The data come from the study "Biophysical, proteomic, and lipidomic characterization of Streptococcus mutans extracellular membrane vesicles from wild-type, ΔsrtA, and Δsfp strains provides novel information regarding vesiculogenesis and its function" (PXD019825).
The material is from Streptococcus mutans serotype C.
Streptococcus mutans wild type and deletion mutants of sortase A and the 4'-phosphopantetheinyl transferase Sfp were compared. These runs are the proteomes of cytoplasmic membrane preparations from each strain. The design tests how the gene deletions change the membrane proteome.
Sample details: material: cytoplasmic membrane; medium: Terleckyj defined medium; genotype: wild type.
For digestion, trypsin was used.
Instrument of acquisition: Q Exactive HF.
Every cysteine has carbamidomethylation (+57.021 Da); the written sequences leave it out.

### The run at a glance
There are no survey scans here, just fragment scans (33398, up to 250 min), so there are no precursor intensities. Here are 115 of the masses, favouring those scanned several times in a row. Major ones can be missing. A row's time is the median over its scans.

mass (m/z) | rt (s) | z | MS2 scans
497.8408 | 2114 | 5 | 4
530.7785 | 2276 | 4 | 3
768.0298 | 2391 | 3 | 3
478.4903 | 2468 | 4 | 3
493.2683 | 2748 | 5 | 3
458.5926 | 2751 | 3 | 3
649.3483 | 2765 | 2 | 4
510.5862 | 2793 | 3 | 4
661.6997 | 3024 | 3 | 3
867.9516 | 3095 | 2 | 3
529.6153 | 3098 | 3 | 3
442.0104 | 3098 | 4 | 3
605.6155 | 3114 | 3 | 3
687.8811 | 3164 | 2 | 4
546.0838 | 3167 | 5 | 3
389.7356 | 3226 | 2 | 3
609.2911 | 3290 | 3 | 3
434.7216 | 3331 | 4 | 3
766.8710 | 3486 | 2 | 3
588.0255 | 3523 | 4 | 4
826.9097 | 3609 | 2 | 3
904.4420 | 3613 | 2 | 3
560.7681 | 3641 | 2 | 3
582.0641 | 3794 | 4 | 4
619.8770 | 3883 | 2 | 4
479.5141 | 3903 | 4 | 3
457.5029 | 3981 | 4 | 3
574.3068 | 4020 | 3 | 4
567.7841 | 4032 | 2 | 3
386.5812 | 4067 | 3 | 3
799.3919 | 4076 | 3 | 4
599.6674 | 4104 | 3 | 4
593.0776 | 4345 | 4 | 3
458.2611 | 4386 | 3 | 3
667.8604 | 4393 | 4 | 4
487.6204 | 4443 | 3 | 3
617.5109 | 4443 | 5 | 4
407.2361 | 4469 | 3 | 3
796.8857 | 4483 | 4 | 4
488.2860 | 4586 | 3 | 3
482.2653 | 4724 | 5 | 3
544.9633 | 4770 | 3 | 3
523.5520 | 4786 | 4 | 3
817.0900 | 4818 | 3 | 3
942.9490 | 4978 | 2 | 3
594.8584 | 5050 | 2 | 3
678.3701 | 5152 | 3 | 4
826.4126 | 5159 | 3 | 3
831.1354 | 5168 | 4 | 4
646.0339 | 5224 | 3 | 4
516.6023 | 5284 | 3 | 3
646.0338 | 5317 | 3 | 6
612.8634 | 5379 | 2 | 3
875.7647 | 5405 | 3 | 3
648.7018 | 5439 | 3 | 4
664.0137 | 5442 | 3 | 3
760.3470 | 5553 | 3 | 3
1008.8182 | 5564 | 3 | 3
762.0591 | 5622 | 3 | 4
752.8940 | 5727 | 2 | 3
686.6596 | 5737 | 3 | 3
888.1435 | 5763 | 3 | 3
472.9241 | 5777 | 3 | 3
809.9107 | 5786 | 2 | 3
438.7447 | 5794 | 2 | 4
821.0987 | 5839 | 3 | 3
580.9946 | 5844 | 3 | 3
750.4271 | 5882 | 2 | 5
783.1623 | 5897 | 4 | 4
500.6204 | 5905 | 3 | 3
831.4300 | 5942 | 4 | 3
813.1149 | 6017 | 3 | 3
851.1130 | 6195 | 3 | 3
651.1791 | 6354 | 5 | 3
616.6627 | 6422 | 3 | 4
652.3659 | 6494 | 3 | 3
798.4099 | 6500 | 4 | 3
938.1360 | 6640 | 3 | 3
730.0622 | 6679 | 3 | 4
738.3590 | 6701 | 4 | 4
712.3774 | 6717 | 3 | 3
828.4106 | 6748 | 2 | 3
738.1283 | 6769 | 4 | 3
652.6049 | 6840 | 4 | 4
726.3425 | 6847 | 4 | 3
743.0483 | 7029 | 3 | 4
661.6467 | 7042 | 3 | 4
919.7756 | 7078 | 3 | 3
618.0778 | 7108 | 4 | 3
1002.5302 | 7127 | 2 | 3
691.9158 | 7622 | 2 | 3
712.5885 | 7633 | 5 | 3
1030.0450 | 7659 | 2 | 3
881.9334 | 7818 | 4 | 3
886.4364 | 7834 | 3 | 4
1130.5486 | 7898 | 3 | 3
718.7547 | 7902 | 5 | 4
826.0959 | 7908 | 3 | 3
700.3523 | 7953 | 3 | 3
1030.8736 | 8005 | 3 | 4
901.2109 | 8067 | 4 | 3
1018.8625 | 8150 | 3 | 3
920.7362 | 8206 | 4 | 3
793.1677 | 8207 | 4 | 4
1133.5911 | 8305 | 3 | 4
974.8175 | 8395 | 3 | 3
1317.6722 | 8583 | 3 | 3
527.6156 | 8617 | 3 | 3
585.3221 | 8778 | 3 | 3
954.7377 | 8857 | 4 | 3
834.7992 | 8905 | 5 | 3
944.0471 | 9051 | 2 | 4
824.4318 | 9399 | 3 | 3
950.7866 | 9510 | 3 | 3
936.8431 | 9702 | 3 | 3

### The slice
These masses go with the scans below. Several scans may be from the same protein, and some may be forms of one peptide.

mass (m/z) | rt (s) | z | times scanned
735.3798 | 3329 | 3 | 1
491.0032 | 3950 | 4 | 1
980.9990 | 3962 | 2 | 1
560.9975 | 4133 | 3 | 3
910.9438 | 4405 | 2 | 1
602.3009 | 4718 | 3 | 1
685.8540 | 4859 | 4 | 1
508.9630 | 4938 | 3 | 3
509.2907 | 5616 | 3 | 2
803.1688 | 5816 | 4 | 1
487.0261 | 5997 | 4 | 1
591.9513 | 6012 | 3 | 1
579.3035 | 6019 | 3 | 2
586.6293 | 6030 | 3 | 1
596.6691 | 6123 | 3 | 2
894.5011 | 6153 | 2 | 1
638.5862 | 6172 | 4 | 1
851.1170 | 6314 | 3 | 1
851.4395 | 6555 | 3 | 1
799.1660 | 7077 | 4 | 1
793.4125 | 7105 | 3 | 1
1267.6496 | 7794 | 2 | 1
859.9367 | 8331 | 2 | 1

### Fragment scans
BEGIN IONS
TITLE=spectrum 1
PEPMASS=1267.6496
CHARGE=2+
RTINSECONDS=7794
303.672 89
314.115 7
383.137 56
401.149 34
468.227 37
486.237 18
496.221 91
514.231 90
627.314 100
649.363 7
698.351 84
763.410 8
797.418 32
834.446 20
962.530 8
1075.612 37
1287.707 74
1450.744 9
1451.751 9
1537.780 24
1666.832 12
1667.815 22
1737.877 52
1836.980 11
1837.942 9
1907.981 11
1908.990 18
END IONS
Best hit: (pyro)-QMASILAVAESYPDLKANQNFLK (0.99)
Protein: LemA family protein (lemA, Q93D94)
Assignments: {"b3": 314.115, "b4-H2O": 383.137, "b4": 401.149, "a5": 486.237, "b5-H2O": 496.221, "b5": 514.231, "b6": 627.314, "y5": 649.363, "b7": 698.351, "y6": 763.410, "b8": 797.418, "y7": 834.446, "y8": 962.530, "y9": 1075.612, "y11": 1287.707, "y12": 1450.744, "y12 iso1": 1451.751, "y13": 1537.780, "y14": 1666.832, "y15": 1737.877, "y17": 1907.981, "y17 iso1": 1908.990}

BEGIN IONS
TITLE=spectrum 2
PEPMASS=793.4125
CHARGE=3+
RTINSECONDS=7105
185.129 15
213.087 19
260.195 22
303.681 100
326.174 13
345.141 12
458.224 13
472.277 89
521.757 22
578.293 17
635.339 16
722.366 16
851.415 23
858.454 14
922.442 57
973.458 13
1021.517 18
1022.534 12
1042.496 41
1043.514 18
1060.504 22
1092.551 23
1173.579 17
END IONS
Best hit: ASDALGKQMASILAVAESYPDLK (0.99)
Protein: LemA family protein (lemA, Q93D94)
Assignments: {"int AL": 185.129, "int PD": 213.087, "y2": 260.195, "b4": 345.141, "b5": 458.224, "y4": 472.277, "b11-H2O++": 521.757, "b12-H2O++": 578.293, "y5": 635.339, "y6": 722.366, "y7": 851.415, "y8": 922.442, "b10": 973.458, "y9": 1021.517, "b11-H2O": 1042.496, "b11": 1060.504, "y10": 1092.551, "b12": 1173.579}

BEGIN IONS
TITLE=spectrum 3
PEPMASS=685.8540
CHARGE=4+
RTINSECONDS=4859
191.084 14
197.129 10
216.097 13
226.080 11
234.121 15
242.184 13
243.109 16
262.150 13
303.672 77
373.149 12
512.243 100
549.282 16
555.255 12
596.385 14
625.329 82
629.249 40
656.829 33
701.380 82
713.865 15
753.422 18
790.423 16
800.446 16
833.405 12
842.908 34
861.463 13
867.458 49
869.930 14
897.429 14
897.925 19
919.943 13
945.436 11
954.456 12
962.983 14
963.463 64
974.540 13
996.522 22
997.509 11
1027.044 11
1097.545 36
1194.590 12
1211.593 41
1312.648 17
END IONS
Best hit: ANQNFLKLQEELTNTENKISYSR (0.99)
Protein: LemA family protein (lemA, Q93D94)
Assignments: {"int TN": 216.097, "int LK": 242.184, "int NQ": 243.109, "y2": 262.150, "y4": 512.243, "y9++": 549.282, "y5": 625.329, "y11++": 656.829, "y6": 753.422, "y14-H2O++": 833.405, "y7": 867.458, "y15-H2O++": 897.429, "y15-NH3++": 897.925, "y16-NH3++": 954.456, "y16++": 962.983, "y8": 996.522, "y17++": 1027.044, "y9": 1097.545, "y10-NH3": 1194.590, "y10": 1211.593, "y11": 1312.648}

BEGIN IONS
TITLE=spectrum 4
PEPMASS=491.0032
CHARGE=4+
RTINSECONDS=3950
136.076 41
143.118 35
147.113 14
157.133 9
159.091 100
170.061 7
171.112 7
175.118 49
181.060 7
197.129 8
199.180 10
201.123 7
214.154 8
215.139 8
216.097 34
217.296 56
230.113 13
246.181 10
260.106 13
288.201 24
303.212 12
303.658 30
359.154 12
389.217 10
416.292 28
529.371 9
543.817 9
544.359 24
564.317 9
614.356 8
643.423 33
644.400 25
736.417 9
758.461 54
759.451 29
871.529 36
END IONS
Best hit: MQTQEAWSQIDVQLKR (0.99)
Protein: LemA family protein (lemA, Q93D94)
Assignments: {"imm W": 159.091, "y1": 175.118, "int SQ": 216.097, "int QT": 230.113, "b2": 260.106, "y2": 303.212, "int TQE": 359.154, "y3": 416.292, "y9++": 543.817, "y4": 544.359, "y5": 643.423, "y6": 758.461, "y7": 871.529}

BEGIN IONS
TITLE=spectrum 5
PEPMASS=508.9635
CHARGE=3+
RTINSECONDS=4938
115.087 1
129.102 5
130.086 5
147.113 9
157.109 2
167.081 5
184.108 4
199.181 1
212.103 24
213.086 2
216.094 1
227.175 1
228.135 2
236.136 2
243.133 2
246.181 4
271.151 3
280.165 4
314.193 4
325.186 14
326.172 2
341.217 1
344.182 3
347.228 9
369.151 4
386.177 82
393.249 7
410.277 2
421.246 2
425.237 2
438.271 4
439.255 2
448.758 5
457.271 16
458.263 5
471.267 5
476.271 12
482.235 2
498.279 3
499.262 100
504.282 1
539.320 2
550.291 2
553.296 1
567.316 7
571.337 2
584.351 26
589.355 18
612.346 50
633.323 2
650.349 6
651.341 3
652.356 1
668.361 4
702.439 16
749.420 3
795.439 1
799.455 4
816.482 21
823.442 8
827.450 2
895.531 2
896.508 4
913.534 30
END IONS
Best hit: RNDLIPNLLETVK (0.99)
Protein: LemA family protein (lemA, Q93D94)
Assignments: {"y1-H2O": 129.102, "y1-NH3": 130.086, "y1": 147.113, "int PN-CO": 184.108, "int LI-CO": 199.181, "int PN": 212.103, "int LI": 227.175, "int NL": 228.135, "int LE": 243.133, "y2": 246.181, "b2": 271.151, "int IPN": 325.186, "int LET-H2O": 326.172, "int NLL": 341.217, "int LET": 344.182, "y3": 347.228, "b3-NH3": 369.151, "b3": 386.177, "int LIPN": 438.271, "int DLIP": 439.255, "y8-NH3++": 448.758, "y8++": 457.271, "y4-H2O": 458.263, "a4": 471.267, "y4": 476.271, "b4-NH3": 482.235, "b4": 499.262, "int PNLLE": 567.316, "a5": 584.351, "y5": 589.355, "b5": 612.346, "int PNLLET": 668.361, "y6": 702.439, "y7-NH3": 799.455, "y7": 816.482, "b7": 823.442, "y8-H2O": 895.531, "y8-NH3": 896.508, "y8": 913.534}

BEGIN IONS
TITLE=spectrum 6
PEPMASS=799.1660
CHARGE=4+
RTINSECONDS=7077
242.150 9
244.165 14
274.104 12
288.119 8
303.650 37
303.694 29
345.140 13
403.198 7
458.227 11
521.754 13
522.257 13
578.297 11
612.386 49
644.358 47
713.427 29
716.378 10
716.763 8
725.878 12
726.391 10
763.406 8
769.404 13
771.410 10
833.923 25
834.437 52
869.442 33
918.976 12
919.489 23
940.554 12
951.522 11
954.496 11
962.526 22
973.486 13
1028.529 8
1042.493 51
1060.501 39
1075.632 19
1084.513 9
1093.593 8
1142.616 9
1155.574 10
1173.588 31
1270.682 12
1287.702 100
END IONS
Compared with scan 2, the neutral mass is about 815.42 Da heavier. Shared peaks include scan 2's b4, b5, b11 and b12. Moved by the same mass: scan 2's y2 to 1075.632 (y9 here), y4 to 1287.702 (y11 here).
Best hit: ASDALGKQMASILAVAESYPDLKANQNFLK (0.99)
Protein: LemA family protein (lemA, Q93D94)
Assignments: {"int ALG": 242.150, "b3": 274.104, "int AES": 288.119, "b4": 345.140, "int MASI": 403.198, "b5": 458.227, "b11-H2O++": 521.754, "b11-H2O++ iso1": 522.257, "b12-H2O++": 578.297, "y11++": 644.358, "y12++": 725.878, "y6": 763.406, "y13++": 769.404, "b8": 771.410, "y14++": 833.923, "y7": 834.437, "y15++": 869.442, "y16++": 918.976, "y17++": 954.496, "y8": 962.526, "b10": 973.486, "b11-H2O": 1042.493, "b11": 1060.501, "y9": 1075.632, "b12-H2O": 1155.574, "b12": 1173.588, "y11-NH3": 1270.682, "y11": 1287.702}

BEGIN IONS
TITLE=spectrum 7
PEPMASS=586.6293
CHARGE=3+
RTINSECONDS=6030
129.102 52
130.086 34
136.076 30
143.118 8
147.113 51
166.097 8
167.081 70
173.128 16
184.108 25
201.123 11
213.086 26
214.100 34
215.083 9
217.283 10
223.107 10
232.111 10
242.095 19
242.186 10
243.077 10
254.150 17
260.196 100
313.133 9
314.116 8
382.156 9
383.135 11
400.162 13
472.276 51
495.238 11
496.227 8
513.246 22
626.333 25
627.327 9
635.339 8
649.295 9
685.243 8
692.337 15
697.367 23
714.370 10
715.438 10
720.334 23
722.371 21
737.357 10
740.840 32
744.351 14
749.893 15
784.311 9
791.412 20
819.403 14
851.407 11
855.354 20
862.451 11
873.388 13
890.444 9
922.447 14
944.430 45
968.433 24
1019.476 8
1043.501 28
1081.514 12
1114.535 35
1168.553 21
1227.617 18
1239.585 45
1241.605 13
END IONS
Relative to scan 2, the neutral mass is about 620.35 Da lighter. The peaks in common include that scan's y2, y4, y5 and y6.
Best hit: QMASILAVAESYPDLK, carrying a sodium ion in place of a proton (+21.982 Da) at an undetermined site (0.90)
Protein: LemA family protein (lemA, Q93D94)
Assignments: {"y1-H2O": 129.102, "y1-NH3": 130.086, "imm Y": 136.076, "y1": 147.113, "int SI-CO": 173.128, "int SI": 201.123, "int PD": 213.086, "a2": 232.111, "b2-H2O": 242.095, "y2-H2O": 242.186, "b2-NH3": 243.077, "y2": 260.196, "b3-H2O": 313.133, "b3-NH3": 314.116, "b4-H2O": 400.162, "y4": 472.276, "b5-H2O": 513.246, "b6-H2O": 626.333, "y5": 635.339, "b7-H2O": 697.367, "y13++": 714.370, "y6": 722.371, "y14++": 749.893, "y7": 873.388, "y8": 944.430, "b10-NH3": 1019.476, "y9": 1043.501, "y10": 1114.535, "y11": 1227.617}

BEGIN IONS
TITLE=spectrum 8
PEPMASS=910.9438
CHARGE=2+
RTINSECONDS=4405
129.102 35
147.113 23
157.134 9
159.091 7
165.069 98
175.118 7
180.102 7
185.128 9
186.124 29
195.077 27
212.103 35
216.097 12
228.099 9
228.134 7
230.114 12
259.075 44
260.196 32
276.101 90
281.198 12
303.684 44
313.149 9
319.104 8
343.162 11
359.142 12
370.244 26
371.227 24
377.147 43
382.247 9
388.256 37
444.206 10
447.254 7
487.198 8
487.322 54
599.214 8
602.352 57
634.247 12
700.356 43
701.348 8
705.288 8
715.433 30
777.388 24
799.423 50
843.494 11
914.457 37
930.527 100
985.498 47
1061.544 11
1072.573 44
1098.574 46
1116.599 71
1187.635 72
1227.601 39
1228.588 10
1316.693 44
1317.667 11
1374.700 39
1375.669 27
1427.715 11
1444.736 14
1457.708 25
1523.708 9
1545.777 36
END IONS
Best hit: M(ox)QTQEAWSQIDVQLK (0.99)
Protein: LemA family protein (lemA, Q93D94)
Assignments: {"y1-H2O": 129.102, "y1": 147.113, "imm W": 159.091, "b2-CH4SO": 212.103, "int SQ": 216.097, "int VQ": 228.134, "int QT": 230.114, "b2-NH3": 259.075, "y2": 260.196, "b2": 276.101, "b3-CH4SO": 313.149, "int DVQ": 343.162, "b3-H2O": 359.142, "y3-H2O": 370.244, "y3-NH3": 371.227, "b3": 377.147, "y3": 388.256, "int SQID": 444.206, "b4-H2O": 487.198, "y4": 487.322, "y5": 602.352, "b5": 634.247, "b6": 705.288, "y6": 715.433, "y7": 843.494, "y8": 930.527, "y9-H2O": 1098.574, "y9": 1116.599, "y10": 1187.635, "y11": 1316.693, "y12-NH3": 1427.715, "y12": 1444.736, "y13": 1545.777}

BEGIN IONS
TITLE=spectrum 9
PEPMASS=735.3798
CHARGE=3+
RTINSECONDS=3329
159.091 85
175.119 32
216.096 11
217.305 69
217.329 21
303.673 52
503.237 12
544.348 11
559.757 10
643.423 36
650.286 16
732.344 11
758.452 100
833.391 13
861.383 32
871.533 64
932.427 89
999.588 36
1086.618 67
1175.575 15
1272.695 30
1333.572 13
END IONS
Compared with scan 4, this peptide measures about 243.13 Da heavier. Shared peaks include scan 4's y1, y4, y5, y6 and y7. Shifted by that mass: that scan's b2 to 503.237 (b4 here).
Best hit: SRMQTQEAWSQIDVQLKR (0.99)
Protein: LemA family protein (lemA, Q93D94)
Assignments: {"imm W": 159.091, "y1": 175.119, "int SQ": 216.096, "b4": 503.237, "y4": 544.348, "b9++": 559.757, "y5": 643.423, "b6": 732.344, "y6": 758.452, "a7": 833.391, "b7": 861.383, "y7": 871.533, "b8": 932.427, "y8": 999.588, "y9": 1086.618, "y10": 1272.695, "b11": 1333.572}

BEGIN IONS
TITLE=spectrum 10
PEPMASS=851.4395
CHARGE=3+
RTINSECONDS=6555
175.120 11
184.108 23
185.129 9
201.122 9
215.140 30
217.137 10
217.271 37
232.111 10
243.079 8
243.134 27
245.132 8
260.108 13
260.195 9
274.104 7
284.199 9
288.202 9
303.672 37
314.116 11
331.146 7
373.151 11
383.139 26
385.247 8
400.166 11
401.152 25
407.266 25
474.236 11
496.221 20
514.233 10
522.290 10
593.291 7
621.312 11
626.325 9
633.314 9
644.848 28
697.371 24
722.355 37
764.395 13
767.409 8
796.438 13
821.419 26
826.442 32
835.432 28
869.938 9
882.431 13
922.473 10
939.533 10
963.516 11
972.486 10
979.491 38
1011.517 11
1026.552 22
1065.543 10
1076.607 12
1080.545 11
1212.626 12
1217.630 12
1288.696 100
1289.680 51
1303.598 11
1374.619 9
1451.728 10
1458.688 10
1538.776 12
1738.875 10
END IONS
Best hit: QMASILAVAESYPDLKANQN(deam)FLK (0.95)
Protein: LemA family protein (lemA, Q93D94)
Assignments: {"int LA": 185.129, "int SI": 201.122, "a2": 232.111, "b2-NH3": 243.079, "b2": 260.108, "y2": 260.195, "int LAV": 284.199, "b3-NH3": 314.116, "b3": 331.146, "b4-H2O": 400.166, "b4-NH3": 401.152, "y3": 407.266, "b5-NH3": 514.233, "y4": 522.290, "b6-H2O": 626.325, "y5-NH3": 633.314, "y11++": 644.848, "b7-H2O": 697.371, "y6": 764.395, "b8-H2O": 796.438, "y7": 835.432, "y15++": 869.938, "y8": 963.516, "y18++": 1011.517, "y9": 1076.607, "y22++": 1212.626, "y11": 1288.696, "y12": 1451.728, "b14-H2O": 1458.688, "y13": 1538.776, "y15": 1738.875}

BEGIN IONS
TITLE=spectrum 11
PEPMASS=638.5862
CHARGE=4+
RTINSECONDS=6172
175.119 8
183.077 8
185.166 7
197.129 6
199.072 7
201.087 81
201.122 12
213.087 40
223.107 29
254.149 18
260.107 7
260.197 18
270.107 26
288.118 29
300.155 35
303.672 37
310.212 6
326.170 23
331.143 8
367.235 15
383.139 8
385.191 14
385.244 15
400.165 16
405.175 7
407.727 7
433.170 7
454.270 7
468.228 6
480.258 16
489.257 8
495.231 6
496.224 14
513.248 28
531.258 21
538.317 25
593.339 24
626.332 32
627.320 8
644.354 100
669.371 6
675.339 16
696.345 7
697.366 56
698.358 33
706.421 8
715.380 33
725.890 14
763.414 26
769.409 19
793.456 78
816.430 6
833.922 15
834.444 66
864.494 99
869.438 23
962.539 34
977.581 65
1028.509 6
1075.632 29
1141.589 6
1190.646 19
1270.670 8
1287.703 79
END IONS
Relative to scan 10, this peptide measures about 0.98 Da lighter. The peaks in common include that scan's b2, b3 and y2. Shifted by that mass: scan 10's y6 to 763.414, y7 to 834.444, y8 to 962.539, y9 to 1075.632, y11 to 1287.703.
Best hit: QMASILAVAESYPDLKANQNFLK (0.99)
Protein: LemA family protein (lemA, Q93D94)
Assignments: {"int AE-H2O": 183.077, "int AE": 201.087, "int SI": 201.122, "int PD": 213.087, "b2": 260.107, "y2": 260.197, "int AES-H2O": 270.107, "int AES": 288.118, "int VAE": 300.155, "int PDL": 326.170, "b3": 331.143, "int ASIL": 385.244, "b4-H2O": 400.165, "b5-H2O": 513.248, "b5": 531.258, "y9++": 538.317, "b6-H2O": 626.332, "b6-NH3": 627.320, "b6": 644.354, "b7-H2O": 697.366, "b7-NH3": 698.358, "b7": 715.380, "y12++": 725.890, "y6": 763.414, "y13++": 769.409, "y14++": 833.922, "y7": 834.444, "y15++": 869.438, "y8": 962.539, "y9": 1075.632, "y10": 1190.646, "y11-NH3": 1270.670, "y11": 1287.703}

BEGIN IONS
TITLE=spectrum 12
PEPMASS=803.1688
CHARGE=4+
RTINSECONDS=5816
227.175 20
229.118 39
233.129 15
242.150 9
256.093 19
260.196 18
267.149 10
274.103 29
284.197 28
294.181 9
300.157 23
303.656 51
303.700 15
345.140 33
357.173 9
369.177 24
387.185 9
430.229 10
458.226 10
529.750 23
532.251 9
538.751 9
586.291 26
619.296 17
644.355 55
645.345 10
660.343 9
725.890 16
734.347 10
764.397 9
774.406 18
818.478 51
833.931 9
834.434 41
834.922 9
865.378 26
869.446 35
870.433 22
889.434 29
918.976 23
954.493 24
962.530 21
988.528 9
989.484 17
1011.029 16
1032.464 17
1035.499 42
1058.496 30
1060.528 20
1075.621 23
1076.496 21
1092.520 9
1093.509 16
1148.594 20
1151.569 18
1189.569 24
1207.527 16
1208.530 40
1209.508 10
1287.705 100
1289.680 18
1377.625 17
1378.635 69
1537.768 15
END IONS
Relative to scan 6, this peptide measures about 16.01 Da heavier. The peaks in common include that scan's y9, y11, y11++, y12++, y14++, y15++, y16++ and y17++. Shifted by that mass: that scan's b10 to 989.484, b11 to 1076.496.
Best hit: ASDALGKQM(ox)ASILAVAESYPDLKANQNFLK (0.99)
Protein: LemA family protein (lemA, Q93D94)
Assignments: {"int IL": 227.175, "int DL": 229.118, "int ALG": 242.150, "b3-H2O": 256.093, "y2": 260.196, "b3": 274.103, "int LAV": 284.197, "int DAL": 300.157, "b4": 345.140, "int DALG": 357.173, "int SDAL": 387.185, "a5": 430.229, "b5": 458.226, "b11-H2O++": 529.750, "b11++": 538.751, "b12-H2O++": 586.291, "y11++": 644.355, "y12++": 725.890, "y14++": 833.931, "y7": 834.434, "y15++": 869.446, "y16++": 918.976, "y17++": 954.493, "y8": 962.530, "b10": 989.484, "y18++": 1011.029, "b11-H2O": 1058.496, "y9": 1075.621, "b11": 1076.496, "b12": 1189.569, "y11": 1287.705}

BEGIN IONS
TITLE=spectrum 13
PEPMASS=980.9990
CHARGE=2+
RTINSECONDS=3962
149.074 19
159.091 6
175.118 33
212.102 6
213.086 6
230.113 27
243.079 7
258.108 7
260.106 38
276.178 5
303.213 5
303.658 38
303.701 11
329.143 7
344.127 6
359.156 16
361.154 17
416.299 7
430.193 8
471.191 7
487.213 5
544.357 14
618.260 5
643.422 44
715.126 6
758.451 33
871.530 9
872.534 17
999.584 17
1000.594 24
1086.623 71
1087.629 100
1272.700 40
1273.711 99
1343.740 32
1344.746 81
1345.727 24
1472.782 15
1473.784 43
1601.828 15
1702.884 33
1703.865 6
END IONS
Same neutral mass as scan 4, in a different charge state and at about the same time. Recurring here: that scan's b2, y1, y2, y3, y4, y5, y6 and y7.
Best hit: MQTQEAWSQIDVQLKR (0.99)
Protein: LemA family protein (lemA, Q93D94)
Assignments: {"imm W": 159.091, "y1": 175.118, "b2-NH3": 243.079, "b2": 260.106, "y2": 303.213, "int QEA": 329.143, "b3-NH3": 344.127, "int TQE": 359.156, "b3": 361.154, "y3": 416.299, "int TQEA": 430.193, "int QTQE": 487.213, "y4": 544.357, "b5": 618.260, "y5": 643.422, "y6": 758.451, "y7": 871.530, "y8": 999.584, "y9": 1086.623, "y10": 1272.700, "y11": 1343.740, "y12": 1472.782}

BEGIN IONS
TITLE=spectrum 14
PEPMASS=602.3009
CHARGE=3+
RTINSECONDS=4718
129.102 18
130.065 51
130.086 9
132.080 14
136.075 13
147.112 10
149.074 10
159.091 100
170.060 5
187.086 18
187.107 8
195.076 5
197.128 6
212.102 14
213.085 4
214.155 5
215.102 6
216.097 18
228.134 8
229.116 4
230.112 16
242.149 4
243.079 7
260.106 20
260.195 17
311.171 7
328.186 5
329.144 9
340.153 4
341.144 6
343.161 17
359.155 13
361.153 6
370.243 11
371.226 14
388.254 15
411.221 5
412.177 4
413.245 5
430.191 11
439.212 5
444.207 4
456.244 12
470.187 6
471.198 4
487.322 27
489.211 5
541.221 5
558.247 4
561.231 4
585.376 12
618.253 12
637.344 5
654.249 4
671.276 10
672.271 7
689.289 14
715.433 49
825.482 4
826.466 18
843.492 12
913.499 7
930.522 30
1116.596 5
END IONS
Compared with scan 8, this peptide measures about 15.99 Da lighter. The peaks in common include that scan's y1, y2, y3, y4, y6, y7, y8 and y9. Shifted by that mass: scan 8's b2 to 260.106, b3 to 361.153, b5 to 618.253, b6 to 689.289.
Best hit: MQTQEAWSQIDVQLK (0.99)
Protein: LemA family protein (lemA, Q93D94)
Assignments: {"y1-H2O": 129.102, "y1-NH3": 130.086, "y1": 147.112, "imm W": 159.091, "int DV-CO": 187.107, "int QT-H2O": 212.102, "int QI-CO": 214.155, "int DV": 215.102, "int SQ": 216.097, "int VQ": 228.134, "int ID": 229.116, "int QT": 230.112, "int QI": 242.149, "b2-NH3": 243.079, "b2": 260.106, "y2": 260.195, "int IDV": 328.186, "int QEA": 329.144, "int TQE-H2O": 341.144, "int DVQ": 343.161, "int TQE": 359.155, "b3": 361.153, "y3-H2O": 370.243, "y3-NH3": 371.226, "y3": 388.254, "y7-H2O++": 413.245, "int TQEA": 430.191, "int SQID": 444.207, "int QIDV": 456.244, "b4-H2O": 471.198, "y4": 487.322, "b4": 489.211, "b5": 618.253, "b6-H2O": 671.276, "b6": 689.289, "y6": 715.433, "y7-H2O": 825.482, "y7-NH3": 826.466, "y7": 843.492, "y8-NH3": 913.499, "y8": 930.522, "y9": 1116.596}

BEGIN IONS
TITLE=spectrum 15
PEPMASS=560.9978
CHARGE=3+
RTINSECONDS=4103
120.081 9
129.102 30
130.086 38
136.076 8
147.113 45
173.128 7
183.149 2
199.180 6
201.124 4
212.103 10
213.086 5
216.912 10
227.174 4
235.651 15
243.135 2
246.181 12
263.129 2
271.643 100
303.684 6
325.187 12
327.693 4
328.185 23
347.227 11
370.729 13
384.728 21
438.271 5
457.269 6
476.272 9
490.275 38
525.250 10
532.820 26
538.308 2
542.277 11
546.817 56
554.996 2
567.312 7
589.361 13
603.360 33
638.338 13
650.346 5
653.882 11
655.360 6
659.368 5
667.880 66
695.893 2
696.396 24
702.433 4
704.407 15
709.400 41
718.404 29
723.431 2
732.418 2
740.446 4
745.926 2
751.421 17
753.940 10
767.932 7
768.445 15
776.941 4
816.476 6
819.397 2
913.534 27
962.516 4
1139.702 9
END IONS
Relative to scan 5, the neutral mass is about 156.10 Da heavier. The peaks in common include that scan's y2, y3, y4, y5, y6, y7, y8 and y8++. Shifted by that mass: scan 5's b3 to 542.277 (b4 here), b4 to 655.360 (b5 here), b5 to 768.445 (b6 here).
Best hit: RRNDLIPNLLETVK (0.99)
Protein: LemA family protein (lemA, Q93D94)
Assignments: {"y1-H2O": 129.102, "y1-NH3": 130.086, "y1": 147.113, "int TV-CO": 173.128, "int LI-CO": 199.180, "int TV": 201.124, "int PN": 212.103, "int LI": 227.174, "int LE": 243.135, "y2": 246.181, "b4-NH3++": 263.129, "b4++": 271.643, "int IPN": 325.187, "b5++": 328.185, "y3": 347.227, "b6++": 384.728, "int LIPN": 438.271, "y8++": 457.269, "y4": 476.272, "b8++": 490.275, "b4-NH3": 525.250, "b9-NH3++": 538.308, "b4": 542.277, "b9++": 546.817, "prec-H2O+++": 554.996, "int PNLLE": 567.312, "y5": 589.361, "b10++": 603.360, "b5-NH3": 638.338, "b5": 655.360, "b11-NH3++": 659.368, "b11++": 667.880, "y6": 702.433, "b12-H2O++": 709.400, "b12++": 718.404, "b6-NH3": 751.421, "y13-H2O++": 753.940, "b13++": 767.932, "b6": 768.445, "y7": 816.476, "y8": 913.534, "b8-NH3": 962.516, "y10": 1139.702}

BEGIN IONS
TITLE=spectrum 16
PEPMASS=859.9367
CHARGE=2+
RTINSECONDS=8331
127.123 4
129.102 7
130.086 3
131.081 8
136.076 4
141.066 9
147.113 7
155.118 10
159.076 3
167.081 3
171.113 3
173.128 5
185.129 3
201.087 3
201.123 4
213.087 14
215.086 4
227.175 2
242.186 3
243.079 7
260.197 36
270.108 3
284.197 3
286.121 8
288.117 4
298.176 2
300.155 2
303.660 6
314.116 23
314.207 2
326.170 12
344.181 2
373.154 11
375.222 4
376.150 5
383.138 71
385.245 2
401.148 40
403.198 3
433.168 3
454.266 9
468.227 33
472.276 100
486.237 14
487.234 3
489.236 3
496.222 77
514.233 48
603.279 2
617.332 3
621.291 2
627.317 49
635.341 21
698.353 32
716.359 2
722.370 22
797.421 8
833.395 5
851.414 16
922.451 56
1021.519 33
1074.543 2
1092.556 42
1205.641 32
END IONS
Compared with scan 1, the neutral mass is about 815.43 Da lighter. Shared peaks include scan 1's b3, b4, b5, b6, b7 and b8. Moved by the same mass: that scan's y11 to 472.276 (y4 here), y13 to 722.370 (y6 here), y14 to 851.414 (y7 here), y15 to 922.451 (y8 here), y17 to 1092.556 (y10 here).
Best hit: (pyro)-QMASILAVAESYPDLK (0.99)
Protein: LemA family protein (lemA, Q93D94)
Assignments: {"y1-H2O": 129.102, "y1-NH3": 130.086, "int AS-CO": 131.081, "imm Y": 136.076, "int AS-H2O": 141.066, "y1": 147.113, "int AS": 159.076, "int AV": 171.113, "int SI-CO": 173.128, "int LA": 185.129, "int AE": 201.087, "int SI": 201.123, "int PD": 213.087, "a2": 215.086, "int IL": 227.175, "y2-H2O": 242.186, "b2": 243.079, "y2": 260.197, "int AES-H2O": 270.108, "int LAV": 284.197, "a3": 286.121, "int AES": 288.117, "int VAE": 300.155, "b3": 314.116, "int SIL": 314.207, "int PDL": 326.170, "a4": 373.154, "y3": 375.222, "int YPD": 376.150, "b4-H2O": 383.138, "int ASIL": 385.245, "b4": 401.148, "int MASI": 403.198, "y4-H2O": 454.266, "y4": 472.276, "a5": 486.237, "int YPDL": 489.236, "b5-H2O": 496.222, "b5": 514.233, "y5-H2O": 617.332, "b6": 627.317, "y5": 635.341, "b7": 698.353, "y6": 722.370, "b8": 797.421, "y7-H2O": 833.395, "y7": 851.414, "y8": 922.451, "y9": 1021.519, "y10-H2O": 1074.543, "y10": 1092.556, "y11": 1205.641}

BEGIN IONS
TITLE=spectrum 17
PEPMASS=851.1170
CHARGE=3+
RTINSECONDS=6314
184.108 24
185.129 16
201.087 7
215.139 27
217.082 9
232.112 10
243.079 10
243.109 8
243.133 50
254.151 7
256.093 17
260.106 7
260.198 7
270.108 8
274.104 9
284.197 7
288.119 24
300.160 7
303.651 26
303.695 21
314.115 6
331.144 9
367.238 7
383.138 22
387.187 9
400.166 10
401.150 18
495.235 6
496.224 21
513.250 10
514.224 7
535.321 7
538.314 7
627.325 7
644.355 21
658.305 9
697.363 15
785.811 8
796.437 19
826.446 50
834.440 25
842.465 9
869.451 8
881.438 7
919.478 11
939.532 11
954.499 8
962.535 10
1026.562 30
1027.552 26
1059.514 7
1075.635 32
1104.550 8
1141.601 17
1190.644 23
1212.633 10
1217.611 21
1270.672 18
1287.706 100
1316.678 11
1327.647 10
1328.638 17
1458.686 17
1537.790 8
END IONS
Same neutral mass as scan 11, in a different charge state, but 2 min later. The peaks in common include scan 11's y2, y7, y8, y9, y9++, y10, y11 and y15++.
Best hit: QMASILAVAESYPDLKANQNFLK (0.90)
Protein: LemA family protein (lemA, Q93D94)
Assignments: {"int LA": 185.129, "int AE": 201.087, "int ES": 217.082, "a2": 232.112, "b2-NH3": 243.079, "int NQ": 243.109, "b2": 260.106, "y2": 260.198, "int AES-H2O": 270.108, "int LAV": 284.197, "int AES": 288.119, "b3-NH3": 314.115, "b3": 331.144, "int VAES": 387.187, "b4-H2O": 400.166, "b4-NH3": 401.150, "b5-H2O": 513.250, "b5-NH3": 514.224, "y9++": 538.314, "b6-NH3": 627.325, "b6": 644.355, "b7-H2O": 697.363, "b8-H2O": 796.437, "y7": 834.440, "y15++": 869.451, "y17++": 954.499, "y8": 962.535, "y9": 1075.635, "y10": 1190.644, "y11-NH3": 1270.672, "y11": 1287.706, "b14-H2O": 1458.686, "y13": 1537.790}
Probable second peptide in the scan: IEMDGESIGSFAFAVK, charge 2, m/z 850.91; its peaks: b2 243.133, y5 535.321, y8 826.446, y9 939.532, y10 1026.562, y12 1212.633, y13 1327.647

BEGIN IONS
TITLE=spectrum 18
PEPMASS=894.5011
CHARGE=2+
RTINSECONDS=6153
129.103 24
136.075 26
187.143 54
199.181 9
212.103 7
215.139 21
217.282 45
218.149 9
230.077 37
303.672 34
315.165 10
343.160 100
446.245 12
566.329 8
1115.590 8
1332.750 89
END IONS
Best hit: NDLIPNLLETVKGYAK (0.90)
Protein: LemA family protein (lemA, Q93D94)
Assignments: {"y1-H2O": 129.103, "imm Y": 136.075, "int PN": 212.103, "y2": 218.149, "b2": 230.077, "a3": 315.165, "b3": 343.160, "y5": 566.329, "y12": 1332.750}

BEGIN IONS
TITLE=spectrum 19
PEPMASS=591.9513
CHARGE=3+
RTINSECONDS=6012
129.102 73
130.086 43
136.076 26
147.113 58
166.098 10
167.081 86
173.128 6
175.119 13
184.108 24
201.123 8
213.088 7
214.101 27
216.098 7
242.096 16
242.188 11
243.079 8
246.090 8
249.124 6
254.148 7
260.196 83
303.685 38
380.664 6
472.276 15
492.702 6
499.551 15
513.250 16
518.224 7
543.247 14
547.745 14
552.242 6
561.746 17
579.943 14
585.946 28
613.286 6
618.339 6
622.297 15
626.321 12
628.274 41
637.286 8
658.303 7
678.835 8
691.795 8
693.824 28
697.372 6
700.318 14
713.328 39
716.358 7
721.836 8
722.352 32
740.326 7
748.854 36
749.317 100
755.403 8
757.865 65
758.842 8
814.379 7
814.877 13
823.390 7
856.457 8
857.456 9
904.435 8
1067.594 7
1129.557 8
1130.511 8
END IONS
Compared with scan 7, this peptide measures about 15.97 Da heavier. Shared peaks include that scan's y1, y2 and y4. Moved by the same mass, divided by the ion's charge: that scan's y10 to 1130.511, y13++ to 722.352, y14++ to 757.865.
Best hit: QMASILAVAESYPDLK plus a calcium ion in place of two protons (+37.947 Da), site not determined (0.90)
Protein: LemA family protein (lemA, Q93D94)
Assignments: {"y1-H2O": 129.102, "y1-NH3": 130.086, "imm Y": 136.076, "y1": 147.113, "int SI-CO": 173.128, "int SI": 201.123, "int PD": 213.088, "b2-H2O": 242.096, "y2-H2O": 242.188, "b2-NH3": 243.079, "y2": 260.196, "y4": 472.276, "b5-H2O": 513.250, "prec-H2O+++": 585.946, "y11-H2O++": 613.286, "y11++": 622.297, "b6-H2O": 626.321, "y12++": 678.835, "b7-H2O": 697.372, "y13++": 722.352, "y14-H2O++": 748.854, "y14++": 757.865, "y15-H2O++": 814.379, "y15-NH3++": 814.877, "y15++": 823.390, "y10": 1130.511}

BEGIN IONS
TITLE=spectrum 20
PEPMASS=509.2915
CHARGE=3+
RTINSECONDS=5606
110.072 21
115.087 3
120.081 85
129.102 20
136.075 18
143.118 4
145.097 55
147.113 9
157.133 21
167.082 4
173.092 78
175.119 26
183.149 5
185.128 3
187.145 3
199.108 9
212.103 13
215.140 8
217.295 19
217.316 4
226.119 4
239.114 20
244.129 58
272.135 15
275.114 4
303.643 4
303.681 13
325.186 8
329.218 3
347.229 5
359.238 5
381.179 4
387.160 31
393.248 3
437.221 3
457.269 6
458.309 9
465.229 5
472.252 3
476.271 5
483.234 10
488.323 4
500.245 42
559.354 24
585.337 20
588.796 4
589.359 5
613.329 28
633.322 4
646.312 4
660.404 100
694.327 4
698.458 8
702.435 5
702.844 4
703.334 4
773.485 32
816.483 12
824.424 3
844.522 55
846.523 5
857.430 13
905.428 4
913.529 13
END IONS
Against scan 5, this peptide measures about 0.98 Da heavier. The peaks in common include that scan's y1, y3, y4, y5, y6, y7, y8 and y8++. Moved by the same mass: that scan's b2 to 272.135, b3 to 387.160, b4 to 500.245, b5 to 613.329, b7 to 824.424.
Best hit: RN(deam)DLIPNLLETVK (0.90)
Protein: LemA family protein (lemA, Q93D94)
Assignments: {"y1-H2O": 129.102, "y1": 147.113, "b2": 272.135, "y3-H2O": 329.218, "y3": 347.229, "b3": 387.160, "y8++": 457.269, "a4": 472.252, "y4": 476.271, "b4": 500.245, "a5": 585.337, "y5": 589.359, "b5": 613.329, "y6": 702.435, "y7": 816.483, "b7": 824.424, "y8": 913.529}

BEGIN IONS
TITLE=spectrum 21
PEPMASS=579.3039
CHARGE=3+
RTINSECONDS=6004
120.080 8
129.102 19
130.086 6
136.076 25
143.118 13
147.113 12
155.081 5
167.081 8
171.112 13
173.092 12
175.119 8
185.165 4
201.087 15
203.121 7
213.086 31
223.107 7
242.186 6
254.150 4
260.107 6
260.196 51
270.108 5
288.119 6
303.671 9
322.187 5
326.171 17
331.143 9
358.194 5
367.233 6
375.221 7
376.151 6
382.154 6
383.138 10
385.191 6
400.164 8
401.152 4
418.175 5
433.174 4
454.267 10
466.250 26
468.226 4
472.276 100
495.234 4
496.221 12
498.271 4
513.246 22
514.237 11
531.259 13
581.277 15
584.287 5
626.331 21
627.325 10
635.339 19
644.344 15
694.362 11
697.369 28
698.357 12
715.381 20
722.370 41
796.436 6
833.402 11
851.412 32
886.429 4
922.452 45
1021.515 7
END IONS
Compared with scan 16, the neutral mass is about 17.03 Da heavier. Shared peaks include that scan's y2, y3, y4, y5, y6, y7, y8 and y9. Moved by the same mass: that scan's b2 to 260.107, b3 to 331.143, b4 to 418.175, b5 to 531.259, b6 to 644.344.
Best hit: QMASILAVAESYPDLK (0.99)
Protein: LemA family protein (lemA, Q93D94)
Assignments: {"y1-H2O": 129.102, "y1-NH3": 130.086, "imm Y": 136.076, "int AV-CO": 143.118, "y1": 147.113, "int AV": 171.112, "int AE-CO": 173.092, "int AE": 201.087, "int PD": 213.086, "y2-H2O": 242.186, "b2": 260.107, "y2": 260.196, "int AES-H2O": 270.108, "int AES": 288.119, "int PDL": 326.171, "b3": 331.143, "y3-NH3": 358.194, "y3": 375.221, "int YPD": 376.151, "b4-H2O": 400.164, "b4-NH3": 401.152, "b4": 418.175, "y4-H2O": 454.267, "y4": 472.276, "b5-H2O": 513.246, "b5-NH3": 514.237, "b5": 531.259, "b6-H2O": 626.331, "y5": 635.339, "b6": 644.344, "b7-H2O": 697.369, "b7-NH3": 698.357, "b7": 715.381, "y6": 722.370, "b8-H2O": 796.436, "y7-H2O": 833.402, "y7": 851.412, "y8": 922.452, "y9": 1021.515}
Probable second peptide in the scan: ALHDNFSIKEGLMTTIHAYTGDQMVLDGPHR, charge 6, m/z 578.79; its peaks: y1 175.119, b3 322.187, y4 466.250, y5 581.277, y6 694.362

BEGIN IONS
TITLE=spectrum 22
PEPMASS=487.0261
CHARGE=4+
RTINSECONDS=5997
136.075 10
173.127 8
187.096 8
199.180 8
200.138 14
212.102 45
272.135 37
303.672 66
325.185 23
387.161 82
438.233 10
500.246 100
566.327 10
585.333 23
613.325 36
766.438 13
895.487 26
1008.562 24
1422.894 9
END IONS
Compared with scan 20, the neutral mass is about 419.22 Da heavier. Recurring here: scan 20's b2, b3, b4 and b5. Moved by the same mass: that scan's y1 to 566.327 (y5 here), y3 to 766.438 (y7 here), y4 to 895.487 (y8 here), y5 to 1008.562 (y9 here).
Best hit: RN(deam)DLIPNLLETVKGYAK (0.98)
Protein: LemA family protein (lemA, Q93D94)
Assignments: {"imm Y": 136.075, "y2-H2O": 200.138, "int PN": 212.102, "b2": 272.135, "int IPN": 325.185, "b3": 387.161, "y4": 438.233, "b4": 500.246, "y5": 566.327, "a5": 585.333, "b5": 613.325, "y7": 766.438, "y8": 895.487, "y9": 1008.562}

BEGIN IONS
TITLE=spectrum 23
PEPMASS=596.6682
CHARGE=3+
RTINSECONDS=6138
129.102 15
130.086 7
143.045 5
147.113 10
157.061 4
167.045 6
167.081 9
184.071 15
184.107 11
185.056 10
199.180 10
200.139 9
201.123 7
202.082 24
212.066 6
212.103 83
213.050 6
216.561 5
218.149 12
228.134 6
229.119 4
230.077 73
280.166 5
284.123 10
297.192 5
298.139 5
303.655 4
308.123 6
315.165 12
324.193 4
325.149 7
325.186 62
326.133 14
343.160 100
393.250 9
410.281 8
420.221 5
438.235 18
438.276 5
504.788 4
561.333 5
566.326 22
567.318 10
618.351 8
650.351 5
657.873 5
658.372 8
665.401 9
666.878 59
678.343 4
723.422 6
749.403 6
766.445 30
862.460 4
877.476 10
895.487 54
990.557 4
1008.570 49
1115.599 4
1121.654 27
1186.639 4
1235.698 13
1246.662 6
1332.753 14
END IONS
The same neutral mass as scan 18, in a different charge state and at about the same time. The peaks in common include that scan's b2, b3, y2, y5 and y12.
Best hit: NDLIPNLLETVKGYAK (0.99)
Protein: LemA family protein (lemA, Q93D94)
Assignments: {"y1-H2O": 129.102, "y1-NH3": 130.086, "y1": 147.113, "int PN-CO": 184.107, "y2-H2O": 200.139, "y2-NH3": 201.123, "a2": 202.082, "b2-H2O": 212.066, "int PN": 212.103, "b2-NH3": 213.050, "y2": 218.149, "int NL": 228.134, "int DL": 229.119, "b2": 230.077, "a3": 315.165, "b3-H2O": 325.149, "int IPN": 325.186, "b3-NH3": 326.133, "b3": 343.160, "y4-H2O": 420.221, "y4": 438.235, "y9++": 504.788, "y10++": 561.333, "y5": 566.326, "y11++": 618.351, "y12-H2O++": 657.873, "y12-NH3++": 658.372, "y6": 665.401, "y12++": 666.878, "y13++": 723.422, "y7": 766.445, "y8-H2O": 877.476, "y8": 895.487, "y9-H2O": 990.557, "y9": 1008.570, "y10": 1121.654, "y11": 1235.698, "y12": 1332.753}

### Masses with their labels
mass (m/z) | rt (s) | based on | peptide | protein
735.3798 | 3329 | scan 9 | SRMQTQEAWSQIDVQLKR | lemA
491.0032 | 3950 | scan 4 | MQTQEAWSQIDVQLKR | lemA
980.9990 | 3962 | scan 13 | MQTQEAWSQIDVQLKR | lemA
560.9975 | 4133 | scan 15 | RRNDLIPNLLETVK | lemA
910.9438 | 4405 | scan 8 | M(ox)QTQEAWSQIDVQLK | lemA
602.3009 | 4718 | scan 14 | MQTQEAWSQIDVQLK | lemA
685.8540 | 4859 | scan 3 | ANQNFLKLQEELTNTENKISYSR | lemA
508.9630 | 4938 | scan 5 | RNDLIPNLLETVK | lemA
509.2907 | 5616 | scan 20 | RN(deam)DLIPNLLETVK | lemA
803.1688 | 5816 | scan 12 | ASDALGKQM(ox)ASILAVAESYPDLKANQNFLK | lemA
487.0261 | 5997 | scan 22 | RN(deam)DLIPNLLETVKGYAK | lemA
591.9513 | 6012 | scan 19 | QMASILAVAESYPDLK, carrying a calcium ion in place of two protons (+37.947 Da) at an undetermined site | lemA
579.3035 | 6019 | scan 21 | QMASILAVAESYPDLK | lemA
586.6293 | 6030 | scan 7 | QMASILAVAESYPDLK + a sodium ion in place of a proton (+21.982 Da) (site open) | lemA
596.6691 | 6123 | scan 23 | NDLIPNLLETVKGYAK | lemA
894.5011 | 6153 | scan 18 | NDLIPNLLETVKGYAK | lemA
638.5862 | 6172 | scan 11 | QMASILAVAESYPDLKANQNFLK | lemA
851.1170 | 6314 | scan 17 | QMASILAVAESYPDLKANQNFLK | lemA
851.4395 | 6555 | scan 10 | QMASILAVAESYPDLKANQN(deam)FLK | lemA
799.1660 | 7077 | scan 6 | ASDALGKQMASILAVAESYPDLKANQNFLK | lemA
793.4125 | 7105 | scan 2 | ASDALGKQMASILAVAESYPDLK | lemA
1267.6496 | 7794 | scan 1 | (pyro)-QMASILAVAESYPDLKANQNFLK | lemA
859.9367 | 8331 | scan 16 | (pyro)-QMASILAVAESYPDLK | lemA

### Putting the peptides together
- Scans 1, 2, 3, 4, 5, 6, 7, 8, 9, 10, 11, 12, 13, 14, 15, 16, 17, 18, 19, 20, 21, 22 and 23: 12 peptides of LemA family protein (lemA, Q93D94). These scans cover residues 27-61 and 89-134 of its 186 residues.